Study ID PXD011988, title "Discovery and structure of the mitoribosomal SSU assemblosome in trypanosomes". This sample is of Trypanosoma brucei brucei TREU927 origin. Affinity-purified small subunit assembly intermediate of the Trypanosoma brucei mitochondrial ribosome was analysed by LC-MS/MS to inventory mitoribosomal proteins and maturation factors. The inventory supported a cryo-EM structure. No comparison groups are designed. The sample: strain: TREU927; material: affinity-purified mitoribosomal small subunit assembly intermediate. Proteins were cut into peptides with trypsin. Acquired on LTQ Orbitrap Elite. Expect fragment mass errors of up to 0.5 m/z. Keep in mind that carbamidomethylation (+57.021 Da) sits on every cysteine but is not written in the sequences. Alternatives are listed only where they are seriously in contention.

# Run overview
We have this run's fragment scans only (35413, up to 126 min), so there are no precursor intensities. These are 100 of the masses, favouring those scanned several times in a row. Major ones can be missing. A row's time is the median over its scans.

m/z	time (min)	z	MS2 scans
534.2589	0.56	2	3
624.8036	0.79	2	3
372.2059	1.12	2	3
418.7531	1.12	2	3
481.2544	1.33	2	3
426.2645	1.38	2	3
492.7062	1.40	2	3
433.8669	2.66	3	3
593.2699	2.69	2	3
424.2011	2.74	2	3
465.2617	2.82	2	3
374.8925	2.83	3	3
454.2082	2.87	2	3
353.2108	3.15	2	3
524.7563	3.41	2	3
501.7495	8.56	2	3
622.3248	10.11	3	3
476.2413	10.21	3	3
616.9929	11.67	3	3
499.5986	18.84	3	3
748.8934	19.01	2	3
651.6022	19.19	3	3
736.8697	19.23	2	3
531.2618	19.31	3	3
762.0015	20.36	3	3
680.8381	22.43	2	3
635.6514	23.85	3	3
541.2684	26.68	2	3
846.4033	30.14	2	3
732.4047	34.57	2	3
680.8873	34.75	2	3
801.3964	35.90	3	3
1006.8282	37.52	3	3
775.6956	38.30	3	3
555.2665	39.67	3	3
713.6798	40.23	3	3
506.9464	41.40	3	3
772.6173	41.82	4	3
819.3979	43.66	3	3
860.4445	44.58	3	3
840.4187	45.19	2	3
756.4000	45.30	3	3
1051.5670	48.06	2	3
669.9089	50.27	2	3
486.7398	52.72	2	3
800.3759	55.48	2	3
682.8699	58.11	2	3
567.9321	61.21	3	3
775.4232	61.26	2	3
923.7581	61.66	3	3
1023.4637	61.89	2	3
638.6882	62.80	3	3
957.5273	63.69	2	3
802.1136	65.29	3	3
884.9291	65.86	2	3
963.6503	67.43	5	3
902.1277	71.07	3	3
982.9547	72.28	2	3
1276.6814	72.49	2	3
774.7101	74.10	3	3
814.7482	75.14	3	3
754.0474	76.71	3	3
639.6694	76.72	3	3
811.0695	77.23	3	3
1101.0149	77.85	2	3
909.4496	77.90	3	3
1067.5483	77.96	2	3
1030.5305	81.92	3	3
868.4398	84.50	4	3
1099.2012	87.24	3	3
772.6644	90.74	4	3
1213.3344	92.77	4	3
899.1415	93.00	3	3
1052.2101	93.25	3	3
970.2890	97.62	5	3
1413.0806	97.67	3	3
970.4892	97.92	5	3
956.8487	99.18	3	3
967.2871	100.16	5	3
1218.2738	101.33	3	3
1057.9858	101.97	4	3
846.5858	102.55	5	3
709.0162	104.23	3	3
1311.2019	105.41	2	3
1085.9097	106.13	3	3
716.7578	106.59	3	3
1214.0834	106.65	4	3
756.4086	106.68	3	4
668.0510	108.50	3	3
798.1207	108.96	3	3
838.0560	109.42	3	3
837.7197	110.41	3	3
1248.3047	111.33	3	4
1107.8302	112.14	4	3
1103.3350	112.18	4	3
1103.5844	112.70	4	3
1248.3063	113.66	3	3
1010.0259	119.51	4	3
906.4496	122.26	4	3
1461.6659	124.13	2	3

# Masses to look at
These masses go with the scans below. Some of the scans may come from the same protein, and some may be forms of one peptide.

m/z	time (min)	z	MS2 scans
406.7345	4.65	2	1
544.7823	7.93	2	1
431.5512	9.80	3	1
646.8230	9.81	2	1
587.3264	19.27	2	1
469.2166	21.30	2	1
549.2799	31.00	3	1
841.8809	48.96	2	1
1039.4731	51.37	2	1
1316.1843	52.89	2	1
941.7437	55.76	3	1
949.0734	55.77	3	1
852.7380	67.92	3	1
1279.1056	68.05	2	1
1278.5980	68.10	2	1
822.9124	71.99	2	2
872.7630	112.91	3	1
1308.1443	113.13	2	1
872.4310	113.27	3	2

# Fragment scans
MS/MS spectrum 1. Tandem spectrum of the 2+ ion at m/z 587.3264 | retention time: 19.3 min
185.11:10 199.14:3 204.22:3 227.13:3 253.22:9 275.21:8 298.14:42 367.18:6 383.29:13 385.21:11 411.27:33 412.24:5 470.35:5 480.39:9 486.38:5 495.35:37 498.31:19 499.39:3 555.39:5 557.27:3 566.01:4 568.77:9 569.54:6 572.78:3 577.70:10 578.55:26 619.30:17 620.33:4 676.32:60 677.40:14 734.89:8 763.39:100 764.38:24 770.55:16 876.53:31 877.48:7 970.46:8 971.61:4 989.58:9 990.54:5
Ions assigned: 204.22 (y2 +GK), 275.21 (y3 +A), 619.30 (y7), 676.32 (y8 +G), 763.39 (y9 +S), 876.53 (y10 +I), 989.58 (y11 +L), 495.35 (y11(2+)), 185.11 (b2 +AL), 298.14 (b3 +L), 411.27 (b4 +I), 498.31 (b5 +S), 555.39 (b6 +G), 970.46 (b11), 486.38 (y11-H2O(2+)), 480.39 (b5-H2O), 383.29 (a4), 470.35 (a5), 578.55 (p-H2O(2+)), 412.24 (b4 isotope), 499.39 (b5 isotope), 620.33 (y7 isotope), 677.40 (y8 isotope), 764.38 (y9 isotope), 877.48 (y10 isotope), 990.54 (y11 isotope)
Peptide matches:
#1 ALLISGGDTAAGK 99%
Source protein: Methyltransferase type 11 domain-containing protein (Tb09.211.4450, Q38D66)

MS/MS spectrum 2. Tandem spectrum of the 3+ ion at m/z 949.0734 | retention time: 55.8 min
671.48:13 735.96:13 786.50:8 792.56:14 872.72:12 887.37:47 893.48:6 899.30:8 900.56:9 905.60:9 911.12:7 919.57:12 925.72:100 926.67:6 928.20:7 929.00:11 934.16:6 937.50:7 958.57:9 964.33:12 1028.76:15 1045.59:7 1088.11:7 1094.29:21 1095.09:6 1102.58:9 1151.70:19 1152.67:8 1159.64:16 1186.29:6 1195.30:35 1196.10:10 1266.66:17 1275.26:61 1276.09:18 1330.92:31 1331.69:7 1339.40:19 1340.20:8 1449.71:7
Ions assigned: nothing assigned
Peptide matches: no peptide assigned

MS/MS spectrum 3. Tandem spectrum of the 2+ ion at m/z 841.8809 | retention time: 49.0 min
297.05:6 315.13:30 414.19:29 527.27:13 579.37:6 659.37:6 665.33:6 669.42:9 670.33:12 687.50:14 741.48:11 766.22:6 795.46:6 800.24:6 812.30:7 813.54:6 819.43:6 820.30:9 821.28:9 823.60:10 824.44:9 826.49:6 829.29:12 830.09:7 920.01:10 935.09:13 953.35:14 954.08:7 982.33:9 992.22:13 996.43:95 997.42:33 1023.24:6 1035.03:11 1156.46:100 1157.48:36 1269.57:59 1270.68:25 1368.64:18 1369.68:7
Ions assigned: 665.33 (y5), 812.30 (y6 +F), 996.43 (y8 +PS), 1156.46 (y9 +C), 1269.57 (y10 +I), 1368.64 (y11 +V), 741.48 (y12(2+) +L), 315.13 (b3 +NSL), 414.19 (b4 +V), 527.27 (b5 +I), 687.50 (b6 +C), 795.46 (y6-NH3), 297.05 (b3-H2O), 669.42 (b6-H2O), 670.33 (b6-NH3), 659.37 (a6), 997.42 (y8 isotope), 1157.48 (y9 isotope), 1270.68 (y10 isotope), 1369.68 (y11 isotope)
Peptide matches:
#1 NSLVICPSFMDDER 99%
Source protein: Methyltransferase type 11 domain-containing protein (Tb09.211.4450, Q38D66)

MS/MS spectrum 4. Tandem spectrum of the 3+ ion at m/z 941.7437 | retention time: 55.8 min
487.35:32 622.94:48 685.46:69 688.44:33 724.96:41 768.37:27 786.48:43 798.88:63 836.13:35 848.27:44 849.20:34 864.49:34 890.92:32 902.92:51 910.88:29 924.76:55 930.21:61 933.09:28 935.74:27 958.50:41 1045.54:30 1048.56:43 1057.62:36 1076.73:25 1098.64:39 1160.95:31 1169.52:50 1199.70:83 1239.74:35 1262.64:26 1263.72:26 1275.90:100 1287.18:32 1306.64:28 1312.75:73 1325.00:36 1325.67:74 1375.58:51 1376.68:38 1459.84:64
Ions assigned: 487.35 (y4), 786.48 (y7 +DAL), 958.50 (y9 +GD), 1045.54 (y10 +S), 724.96 (y14(2+)), 1048.56 (b9), 1262.64 (b11 +TL), 1375.58 (b12 +I), 933.09 (b17(2+)), 1076.73 (b20(2+) +GDD), 1275.90 (b24(2+)), 1325.00 (b25(2+) +V), 768.37 (b13(2+) or y7-H2O), 935.74 (p-H2O(3+)), 1263.72 (b11 isotope)
Peptide matches:
#1 APQCSDMEETLICEGGSGDDALNVVR 90%
Source protein: Methyltransferase type 11 domain-containing protein (Tb09.211.4450, Q38D66)

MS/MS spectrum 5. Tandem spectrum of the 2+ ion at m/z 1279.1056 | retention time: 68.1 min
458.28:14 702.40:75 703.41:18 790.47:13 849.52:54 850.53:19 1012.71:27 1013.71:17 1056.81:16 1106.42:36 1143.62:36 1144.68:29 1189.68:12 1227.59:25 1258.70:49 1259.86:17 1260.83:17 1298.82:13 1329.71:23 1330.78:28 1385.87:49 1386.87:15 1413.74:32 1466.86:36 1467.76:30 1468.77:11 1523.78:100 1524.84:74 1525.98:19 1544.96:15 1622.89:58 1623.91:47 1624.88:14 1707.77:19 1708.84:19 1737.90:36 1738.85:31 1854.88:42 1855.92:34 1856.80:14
Ions assigned: 458.28 (y4), 702.40 (y6 +PF), 849.52 (y7 +F), 1012.71 (y8 +Y), 1143.62 (y9 +M), 1258.70 (y10 +D), 1329.71 (y11 +A), 1466.86 (y12 +H), 1523.78 (y13 +G), 1622.89 (y14 +V), 1737.90 (y15 +D), 1056.81 (y19(2+)), 1106.42 (y20(2+) +V), 1227.59 (b12), 1298.82 (b13 +A), 1413.74 (b14 +D), 1707.77 (b16 +MY), 1854.88 (b17 +F), 703.41 (y6 isotope), 850.53 (y7 isotope), 1013.71 (y8 isotope), 1144.68 (y9 isotope), 1259.86 (y10 isotope), 1467.76 (y12 isotope), 1524.84 (y13 isotope), 1623.91 (y14 isotope), 1708.84 (b16 isotope), 1738.85 (y15 isotope), 1855.92 (b17 isotope)
Peptide matches:
#1 VMDVSSSLDVGHADMYFPFPSVR picked at isotope +1 99%
Source protein: Methyltransferase type 11 domain-containing protein (Tb09.211.4450, Q38D66)

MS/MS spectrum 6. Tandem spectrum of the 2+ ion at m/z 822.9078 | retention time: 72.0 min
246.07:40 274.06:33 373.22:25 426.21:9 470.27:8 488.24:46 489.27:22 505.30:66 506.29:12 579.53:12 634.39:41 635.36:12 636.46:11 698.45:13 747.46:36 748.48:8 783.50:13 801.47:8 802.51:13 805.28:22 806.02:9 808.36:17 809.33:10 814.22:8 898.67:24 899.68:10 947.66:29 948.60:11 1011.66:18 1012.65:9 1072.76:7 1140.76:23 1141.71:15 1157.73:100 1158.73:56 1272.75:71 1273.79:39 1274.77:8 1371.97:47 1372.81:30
Ions assigned: 505.30 (y4), 634.39 (y5 +E), 747.46 (y6 +L), 947.66 (y8 +EA), 1157.73 (y10 +PL), 579.53 (y10(2+)), 1272.75 (y11 +D), 1371.97 (y12 +V), 274.06 (b2 +CI), 373.22 (b3 +V), 488.24 (b4 +D), 698.45 (b6 +PL), 898.67 (b8 +EA), 1011.66 (b9 +L), 1140.76 (b10 +E), 801.47 (y7-NH3), 470.27 (b4-H2O), 246.07 (a2), 814.22 (p-H2O(2+)), 506.29 (y4 isotope), 635.36 (y5 isotope), 748.48 (y6 isotope), 899.68 (b8 isotope), 948.60 (y8 isotope), 1012.65 (b9 isotope), 1141.71 (b10 isotope), 1158.73 (y10 isotope), 1273.79 (y11 isotope), 1372.81 (y12 isotope)
Peptide matches:
#1 CIVDPLEALEGCLR 99%
Source protein: Methyltransferase type 11 domain-containing protein (Tb09.211.4450, Q38D66)

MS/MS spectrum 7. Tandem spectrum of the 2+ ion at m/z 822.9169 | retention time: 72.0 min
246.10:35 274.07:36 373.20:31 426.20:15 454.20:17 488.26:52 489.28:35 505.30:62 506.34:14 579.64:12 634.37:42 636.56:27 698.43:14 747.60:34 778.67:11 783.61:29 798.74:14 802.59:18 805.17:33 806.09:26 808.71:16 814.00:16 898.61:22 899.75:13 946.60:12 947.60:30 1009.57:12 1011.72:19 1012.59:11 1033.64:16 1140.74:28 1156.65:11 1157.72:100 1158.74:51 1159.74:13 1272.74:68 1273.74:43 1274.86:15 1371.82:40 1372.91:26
The same precursor as scan 6 and at about the same time. The peaks in common include scan 6's y4, y5, y6, y8, y10, y10(2+), y11 and y12.
Ions assigned: 505.30 (y4), 634.37 (y5 +E), 747.60 (y6 +L), 947.60 (y8 +EA), 1157.72 (y10 +PL), 579.64 (y10(2+)), 1272.74 (y11 +D), 1371.82 (y12 +V), 274.07 (b2 +CI), 373.20 (b3 +V), 488.26 (b4 +D), 698.43 (b6 +PL), 898.61 (b8 +EA), 1011.72 (b9 +L), 1140.74 (b10 +E), 246.10 (a2), 814.00 (p-H2O(2+)), 506.34 (y4 isotope), 899.75 (b8 isotope), 1012.59 (b9 isotope), 1158.74 (y10 isotope), 1273.74 (y11 isotope), 1372.91 (y12 isotope)
Peptide matches:
#1 CIVDPLEALEGCLR 90%
Source protein: Methyltransferase type 11 domain-containing protein (Tb09.211.4450, Q38D66)

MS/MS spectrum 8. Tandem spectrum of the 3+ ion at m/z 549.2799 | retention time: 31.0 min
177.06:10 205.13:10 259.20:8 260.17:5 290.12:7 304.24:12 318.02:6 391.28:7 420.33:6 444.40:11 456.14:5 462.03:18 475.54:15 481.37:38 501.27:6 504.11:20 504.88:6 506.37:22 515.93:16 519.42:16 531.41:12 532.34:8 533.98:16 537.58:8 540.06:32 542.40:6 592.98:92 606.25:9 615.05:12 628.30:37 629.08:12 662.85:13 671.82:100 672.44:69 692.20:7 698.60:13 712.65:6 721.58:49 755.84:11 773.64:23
Ions assigned: 519.42 (y9(2+)), 592.98 (y10(2+) +F), 628.30 (y11(2+) +A), 671.82 (y12(2+) +S), 721.58 (y13(2+) +V), 481.37 (y13(3+)), 205.13 (b2 +GF), 304.24 (b3 +V), 391.28 (b4 +S), 662.85 (y12-H2O(2+)), 444.40 (b5-H2O), 177.06 (a2)
Peptide matches:
#1 GFVSAFSPALHGYHR 99%
Source protein: Methyltransferase type 11 domain-containing protein (Tb09.211.4450, Q38D66)

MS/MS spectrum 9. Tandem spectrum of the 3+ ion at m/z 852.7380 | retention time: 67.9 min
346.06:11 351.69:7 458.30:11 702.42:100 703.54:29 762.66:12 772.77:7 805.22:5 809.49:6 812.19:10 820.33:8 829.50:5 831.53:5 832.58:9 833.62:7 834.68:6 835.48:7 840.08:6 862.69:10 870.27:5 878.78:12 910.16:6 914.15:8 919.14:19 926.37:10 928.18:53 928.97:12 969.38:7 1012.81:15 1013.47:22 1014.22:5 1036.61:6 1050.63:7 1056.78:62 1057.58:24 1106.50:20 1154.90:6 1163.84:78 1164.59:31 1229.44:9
Ions assigned: 458.30 (y4), 702.42 (y6 +PF), 351.69 (y6(2+)), 762.66 (y13(2+)), 812.19 (y14(2+) +V), 926.37 (y16(2+) +LD), 969.38 (y17(2+) +S), 1013.47 (y18(2+) +S), 1056.78 (y19(2+) +S), 1106.50 (y20(2+) +V), 1163.84 (y21(2+) +D), 1229.44 (y22(2+) +M), 346.06 (b3 +VMD), 772.77 (b15(2+)), 928.18 (b17(2+) +YF), 831.53 (y7-H2O), 832.58 (y7-NH3), 919.14 (b17-H2O(2+)), 703.54 (y6 isotope)
Peptide matches:
#1 VMDVSSSLDVGHADMYFPFPSVR 99%
Source protein: Methyltransferase type 11 domain-containing protein (Tb09.211.4450, Q38D66)

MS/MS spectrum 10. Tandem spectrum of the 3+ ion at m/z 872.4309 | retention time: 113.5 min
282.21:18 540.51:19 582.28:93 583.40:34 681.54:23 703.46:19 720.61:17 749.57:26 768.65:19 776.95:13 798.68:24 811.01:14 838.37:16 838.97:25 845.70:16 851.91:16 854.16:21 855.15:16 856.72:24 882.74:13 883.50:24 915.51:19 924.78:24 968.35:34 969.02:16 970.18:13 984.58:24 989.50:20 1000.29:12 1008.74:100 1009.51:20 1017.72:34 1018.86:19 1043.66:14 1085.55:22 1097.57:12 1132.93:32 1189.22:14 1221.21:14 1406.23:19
Ions assigned: 582.28 (y4), 681.54 (y5 +V), 768.65 (y6 +S), 883.50 (y7 +D), 984.58 (y8 +T), 1097.57 (y9 +L), 1132.93 (y19(2+)), 703.46 (b12(2+)), 924.78 (b16(2+)), 968.35 (b17(2+) +S), 1017.72 (b18(2+) +V), 1221.21 (b21(2+) +PFY), 915.51 (b16-H2O(2+)), 1008.74 (b18-H2O(2+)), 583.40 (y4 isotope)
Peptide matches:
#1 GFFPEPAECWLAILTDSVPFYR 90%
Source protein: Methyltransferase type 11 domain-containing protein (Tb09.211.4450, Q38D66)

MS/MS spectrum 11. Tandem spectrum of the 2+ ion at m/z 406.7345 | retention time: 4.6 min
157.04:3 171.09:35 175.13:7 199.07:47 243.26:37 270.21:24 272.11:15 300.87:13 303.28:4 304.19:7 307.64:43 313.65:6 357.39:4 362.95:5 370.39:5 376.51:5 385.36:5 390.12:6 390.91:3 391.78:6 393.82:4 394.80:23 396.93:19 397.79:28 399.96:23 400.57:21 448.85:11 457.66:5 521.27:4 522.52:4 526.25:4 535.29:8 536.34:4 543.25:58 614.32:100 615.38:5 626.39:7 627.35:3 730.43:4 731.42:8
Ions assigned: 175.13 (y1 +R), 543.25 (y5), 272.11 (y5(2+)), 614.32 (y6 +A), 307.64 (y6(2+)), 357.39 (y7(2+) +V), 199.07 (b2 +VV), 270.21 (b3 +A), 157.04 (y1-H2O), 526.25 (y5-NH3), 171.09 (a2), 397.79 (p-H2O(2+)), 615.38 (y6 isotope)
Peptide matches:
#1 VVAPEAAR 75%
Source protein: Methyltransferase type 11 domain-containing protein (Tb09.211.4450, Q38D66), if the peptide is right

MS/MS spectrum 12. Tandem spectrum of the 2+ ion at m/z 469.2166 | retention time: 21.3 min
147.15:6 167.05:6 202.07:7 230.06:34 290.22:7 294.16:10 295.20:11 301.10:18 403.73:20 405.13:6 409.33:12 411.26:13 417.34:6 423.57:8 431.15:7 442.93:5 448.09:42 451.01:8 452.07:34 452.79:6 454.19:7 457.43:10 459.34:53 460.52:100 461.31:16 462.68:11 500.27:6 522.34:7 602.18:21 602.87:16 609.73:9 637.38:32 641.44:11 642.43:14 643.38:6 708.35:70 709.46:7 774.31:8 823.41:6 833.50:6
Ions assigned: 147.15 (y1 +K), 522.34 (y4 +DFL), 637.38 (y5 +D), 708.35 (y6 +A), 823.41 (y7 +D), 230.06 (b2 +ND), 301.10 (b3 +A), 774.31 (b7-NH3), 202.07 (a2), 460.52 (p-H2O(2+)), 709.46 (y6 isotope)
Peptide matches:
#1 NDADDFLK 99%
Source protein: Methyltransferase type 11 domain-containing protein (Tb09.211.4450, Q38D66)

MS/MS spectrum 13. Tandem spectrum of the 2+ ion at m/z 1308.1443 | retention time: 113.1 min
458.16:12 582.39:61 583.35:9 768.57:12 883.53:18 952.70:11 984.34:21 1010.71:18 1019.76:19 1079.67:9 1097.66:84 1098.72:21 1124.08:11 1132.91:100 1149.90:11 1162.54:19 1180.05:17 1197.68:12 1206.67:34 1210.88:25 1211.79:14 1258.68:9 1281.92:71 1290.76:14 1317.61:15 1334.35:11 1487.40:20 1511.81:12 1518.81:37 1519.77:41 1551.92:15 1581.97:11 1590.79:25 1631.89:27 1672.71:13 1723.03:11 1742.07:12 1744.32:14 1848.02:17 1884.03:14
The same neutral mass as scan 10, at another charge and at about the same time. Recurring here: scan 10's y4, y6, y7, y9 and y19(2+).
Ions assigned: 582.39 (y4), 768.57 (y6 +SV), 883.53 (y7 +D), 1097.66 (y9 +LT), 1210.88 (y10 +I), 1281.92 (y11 +A), 1019.76 (y17(2+)), 1132.91 (y19(2+) +PE), 1518.81 (b13), 1631.89 (b14 +L), 1848.02 (b16 +TD), 1079.67 (y9-H2O), 1723.03 (y14-H2O), 1010.71 (y17-H2O(2+)), 583.35 (y4 isotope), 1098.72 (y9 isotope), 1211.79 (y10 isotope), 1519.77 (b13 isotope)
Peptide matches:
#1 GFFPEPAECWLAILTDSVPFYR 90%
Source protein: Methyltransferase type 11 domain-containing protein (Tb09.211.4450, Q38D66)

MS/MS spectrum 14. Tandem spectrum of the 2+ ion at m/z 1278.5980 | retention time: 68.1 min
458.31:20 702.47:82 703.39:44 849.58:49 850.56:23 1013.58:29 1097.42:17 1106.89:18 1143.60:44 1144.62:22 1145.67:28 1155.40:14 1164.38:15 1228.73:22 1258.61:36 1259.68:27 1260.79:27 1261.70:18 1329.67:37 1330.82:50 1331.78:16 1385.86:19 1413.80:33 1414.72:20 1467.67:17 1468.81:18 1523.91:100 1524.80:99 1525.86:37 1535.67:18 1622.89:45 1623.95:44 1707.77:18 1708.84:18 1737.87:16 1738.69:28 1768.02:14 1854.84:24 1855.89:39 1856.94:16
Ions assigned: 458.31 (y4), 702.47 (y6 +PF), 849.58 (y7 +F), 1143.60 (y9 +MY), 1258.61 (y10 +D), 1329.67 (y11 +A), 1523.91 (y13 +GH), 1622.89 (y14 +V), 1737.87 (y15 +D), 1413.80 (b14), 1707.77 (b16 +MY), 1854.84 (b17 +F), 703.39 (y6 isotope), 850.56 (y7 isotope), 1144.62 (y9 isotope), 1259.68 (y10 isotope), 1414.72 (b14 isotope), 1524.80 (y13 isotope), 1623.95 (y14 isotope), 1708.84 (b16 isotope)
Peptide matches:
#1 VMDVSSSLDVGHADMYFPFPSVR 90%
Source protein: Methyltransferase type 11 domain-containing protein (Tb09.211.4450, Q38D66)

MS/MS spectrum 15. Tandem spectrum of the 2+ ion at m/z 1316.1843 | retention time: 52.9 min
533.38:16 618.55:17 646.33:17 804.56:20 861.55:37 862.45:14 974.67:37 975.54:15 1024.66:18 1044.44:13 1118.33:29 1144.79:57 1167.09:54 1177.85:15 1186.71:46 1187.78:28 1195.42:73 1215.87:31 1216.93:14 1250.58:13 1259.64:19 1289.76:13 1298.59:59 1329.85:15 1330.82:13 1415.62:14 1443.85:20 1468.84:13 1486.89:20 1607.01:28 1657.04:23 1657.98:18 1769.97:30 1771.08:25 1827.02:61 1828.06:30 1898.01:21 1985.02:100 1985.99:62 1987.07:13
Ions assigned: nothing assigned
Peptide matches: no reliable match

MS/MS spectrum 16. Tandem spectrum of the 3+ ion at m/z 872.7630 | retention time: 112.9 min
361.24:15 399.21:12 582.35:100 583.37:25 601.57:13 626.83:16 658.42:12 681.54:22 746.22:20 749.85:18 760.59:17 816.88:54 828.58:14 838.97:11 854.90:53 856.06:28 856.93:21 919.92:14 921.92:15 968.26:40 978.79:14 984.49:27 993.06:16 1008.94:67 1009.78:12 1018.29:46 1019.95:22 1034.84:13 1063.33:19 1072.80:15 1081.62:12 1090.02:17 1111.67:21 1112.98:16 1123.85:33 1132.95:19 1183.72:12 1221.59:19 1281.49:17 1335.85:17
Ions assigned: 582.35 (y4), 681.54 (y5 +V), 984.49 (y8 +TDS), 1019.95 (y17(2+)), 1132.95 (y19(2+) +PE), 746.22 (b7), 1221.59 (b10 +ECW), 816.88 (b14(2+)), 968.26 (b17(2+) +TDS), 1123.85 (y19-H2O(2+)), 1008.94 (b18-H2O(2+)), 583.37 (y4 isotope)
Peptide matches:
#1 GFFPEPAECWLAILTDSVPFYR picked at isotope +1 85%
Source protein: Methyltransferase type 11 domain-containing protein (Tb09.211.4450, Q38D66)

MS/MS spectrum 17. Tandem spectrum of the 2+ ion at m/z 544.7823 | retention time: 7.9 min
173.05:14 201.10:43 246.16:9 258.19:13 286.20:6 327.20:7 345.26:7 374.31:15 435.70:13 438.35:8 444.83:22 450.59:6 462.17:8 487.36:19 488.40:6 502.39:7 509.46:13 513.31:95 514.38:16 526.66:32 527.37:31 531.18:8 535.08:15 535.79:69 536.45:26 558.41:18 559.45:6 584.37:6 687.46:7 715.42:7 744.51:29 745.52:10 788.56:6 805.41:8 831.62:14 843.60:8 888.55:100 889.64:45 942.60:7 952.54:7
Ions assigned: 246.16 (y2 +VK), 374.31 (y3 +Q), 487.36 (y4 +L), 558.41 (y5 +A), 687.46 (y6 +E), 744.51 (y7 +G), 831.62 (y8 +S), 888.55 (y9 +G), 444.83 (y9(2+)), 509.46 (y10(2+) +E), 201.10 (b2 +AE), 258.19 (b3 +G), 345.26 (b4 +S), 531.18 (b6 +GE), 715.42 (b8 +AL), 843.60 (b9 +Q), 942.60 (b10 +V), 327.20 (b4-H2O), 513.31 (b6-H2O), 584.37 (b7-H2O), 173.05 (a2), 535.79 (p-H2O(2+)), 488.40 (y4 isotope), 514.38 (b6-H2O isotope), 559.45 (y5 isotope), 745.52 (y7 isotope), 889.64 (y9 isotope)
Peptide matches:
#1 AEGSGEALQVK 99%
Source protein: Methyltransferase type 11 domain-containing protein (Tb09.211.4450, Q38D66)

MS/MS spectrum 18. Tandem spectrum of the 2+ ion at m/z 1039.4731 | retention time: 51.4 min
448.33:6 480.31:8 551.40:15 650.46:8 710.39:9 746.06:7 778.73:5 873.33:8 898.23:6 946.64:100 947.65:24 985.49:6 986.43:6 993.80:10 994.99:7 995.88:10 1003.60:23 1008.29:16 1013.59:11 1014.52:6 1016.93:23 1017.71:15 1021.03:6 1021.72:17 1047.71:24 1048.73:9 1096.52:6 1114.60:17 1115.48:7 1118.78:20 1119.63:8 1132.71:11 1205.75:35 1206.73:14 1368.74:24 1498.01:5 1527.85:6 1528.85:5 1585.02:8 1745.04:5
Ions assigned: 480.31 (y4), 551.40 (y5 +A), 650.46 (y6 +V), 778.73 (y7 +Q), 946.64 (y9 +PA), 1047.71 (y10 +T), 1118.78 (y11 +A), 1205.75 (y12 +S), 1368.74 (y13 +Y), 1498.01 (y14 +E), 1585.02 (y15 +S), 1745.04 (y16 +C), 710.39 (b5), 1132.71 (b9), 1527.85 (b13), 1013.59 (b8-H2O), 1114.60 (b9-H2O), 1003.60 (a8), 873.33 (b6 or y16(2+)), 947.65 (y9 isotope), 1048.73 (y10 isotope), 1115.48 (b9-H2O isotope), 1119.63 (y11 isotope), 1206.73 (y12 isotope), 1528.85 (b13 isotope)
Peptide matches:
#1 WFCSEYSATPAQVAAAYR 99%
Source protein: Methyltransferase type 11 domain-containing protein (Tb09.211.4450, Q38D66)

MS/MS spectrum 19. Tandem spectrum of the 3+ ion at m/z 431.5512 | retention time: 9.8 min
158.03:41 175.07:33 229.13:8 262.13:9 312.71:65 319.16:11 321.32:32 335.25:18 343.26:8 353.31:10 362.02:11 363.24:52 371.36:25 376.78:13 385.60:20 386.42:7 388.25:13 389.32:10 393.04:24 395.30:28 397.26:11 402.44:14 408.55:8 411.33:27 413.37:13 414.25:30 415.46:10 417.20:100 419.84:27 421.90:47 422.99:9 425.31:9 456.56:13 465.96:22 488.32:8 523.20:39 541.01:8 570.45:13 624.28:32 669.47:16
Ions assigned: 175.07 (y1 +R), 363.24 (y3 +ST), 523.20 (y4 +C), 262.13 (y4(2+)), 624.28 (y5 +T), 312.71 (y5(2+)), 570.45 (b5), 669.47 (b6 +V), 335.25 (b6(2+)), 385.60 (b7(2+) +T), 465.96 (b8(2+) +C), 376.78 (b7-H2O(2+))
Peptide matches:
#1 VSHFVVTCSTR 99%
Source protein: Methyltransferase type 11 domain-containing protein (Tb09.211.4450, Q38D66)

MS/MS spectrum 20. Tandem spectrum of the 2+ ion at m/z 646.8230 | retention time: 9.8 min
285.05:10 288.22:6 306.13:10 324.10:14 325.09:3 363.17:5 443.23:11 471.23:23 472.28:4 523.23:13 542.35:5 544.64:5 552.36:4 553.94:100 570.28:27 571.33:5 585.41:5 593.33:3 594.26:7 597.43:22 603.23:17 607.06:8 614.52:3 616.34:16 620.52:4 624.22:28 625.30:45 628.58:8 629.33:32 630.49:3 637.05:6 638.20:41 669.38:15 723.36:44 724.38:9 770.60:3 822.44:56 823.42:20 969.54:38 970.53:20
The same neutral mass as scan 19, at another charge and at about the same time. The peaks in common include scan 19's b5, b6, y3, y4 and y5.
Ions assigned: 363.17 (y3 +STR), 523.23 (y4 +C), 624.22 (y5 +T), 723.36 (y6 +V), 822.44 (y7 +V), 969.54 (y8 +F), 553.94 (y9(2+) +H), 597.43 (y10(2+) +S), 324.10 (b3 +VSH), 471.23 (b4 +F), 570.28 (b5 +V), 669.38 (b6 +V), 770.60 (b7 +T), 306.13 (b3-H2O), 552.36 (b5-H2O), 443.23 (a4), 542.35 (a5), 638.20 (p-H2O(2+)), 472.28 (b4 isotope), 571.33 (b5 isotope), 724.38 (y6 isotope), 823.42 (y7 isotope), 970.53 (y8 isotope)
Peptide matches:
#1 VSHFVVTCSTR 99%
Source protein: Methyltransferase type 11 domain-containing protein (Tb09.211.4450, Q38D66)

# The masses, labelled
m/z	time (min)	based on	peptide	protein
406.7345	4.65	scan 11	VVAPEAAR (uncertain)	Methyltransferase type 11 domain-containing protein (Q38D66), if the peptide is right
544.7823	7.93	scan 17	AEGSGEALQVK	Methyltransferase type 11 domain-containing protein (Q38D66)
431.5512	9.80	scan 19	VSHFVVTCSTR	Methyltransferase type 11 domain-containing protein (Q38D66)
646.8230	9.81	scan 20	VSHFVVTCSTR	Methyltransferase type 11 domain-containing protein (Q38D66)
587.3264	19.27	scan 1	ALLISGGDTAAGK	Methyltransferase type 11 domain-containing protein (Q38D66)
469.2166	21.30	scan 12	NDADDFLK	Methyltransferase type 11 domain-containing protein (Q38D66)
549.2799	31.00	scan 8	GFVSAFSPALHGYHR	Methyltransferase type 11 domain-containing protein (Q38D66)
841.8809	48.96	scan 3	NSLVICPSFMDDER	Methyltransferase type 11 domain-containing protein (Q38D66)
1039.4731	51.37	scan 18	WFCSEYSATPAQVAAAYR	Methyltransferase type 11 domain-containing protein (Q38D66)
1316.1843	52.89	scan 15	unknown	-
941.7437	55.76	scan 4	APQCSDMEETLICEGGSGDDALNVVR	Methyltransferase type 11 domain-containing protein (Q38D66)
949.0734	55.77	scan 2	unknown	-
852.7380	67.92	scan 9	VMDVSSSLDVGHADMYFPFPSVR	Methyltransferase type 11 domain-containing protein (Q38D66)
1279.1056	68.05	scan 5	VMDVSSSLDVGHADMYFPFPSVR picked at isotope +1	Methyltransferase type 11 domain-containing protein (Q38D66)
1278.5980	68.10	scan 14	VMDVSSSLDVGHADMYFPFPSVR	Methyltransferase type 11 domain-containing protein (Q38D66)
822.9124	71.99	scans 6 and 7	CIVDPLEALEGCLR	Methyltransferase type 11 domain-containing protein (Q38D66)
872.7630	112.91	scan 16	GFFPEPAECWLAILTDSVPFYR picked at isotope +1	Methyltransferase type 11 domain-containing protein (Q38D66)
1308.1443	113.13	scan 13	GFFPEPAECWLAILTDSVPFYR	Methyltransferase type 11 domain-containing protein (Q38D66)
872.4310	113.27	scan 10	GFFPEPAECWLAILTDSVPFYR	Methyltransferase type 11 domain-containing protein (Q38D66)

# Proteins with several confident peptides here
- Scans 1, 3, 4, 5, 6, 7, 8, 9, 10, 12, 13, 14, 16, 17, 18, 19 and 20: 11 peptides of Methyltransferase type 11 domain-containing protein (Tb09.211.4450, Q38D66). These scans cover residues 16-30, 34-69, 104-114, 187-194, 219-241, 244-261, 279-304, 307-333 and 340-350 of its 372 residues. Scan 11 may belong here too.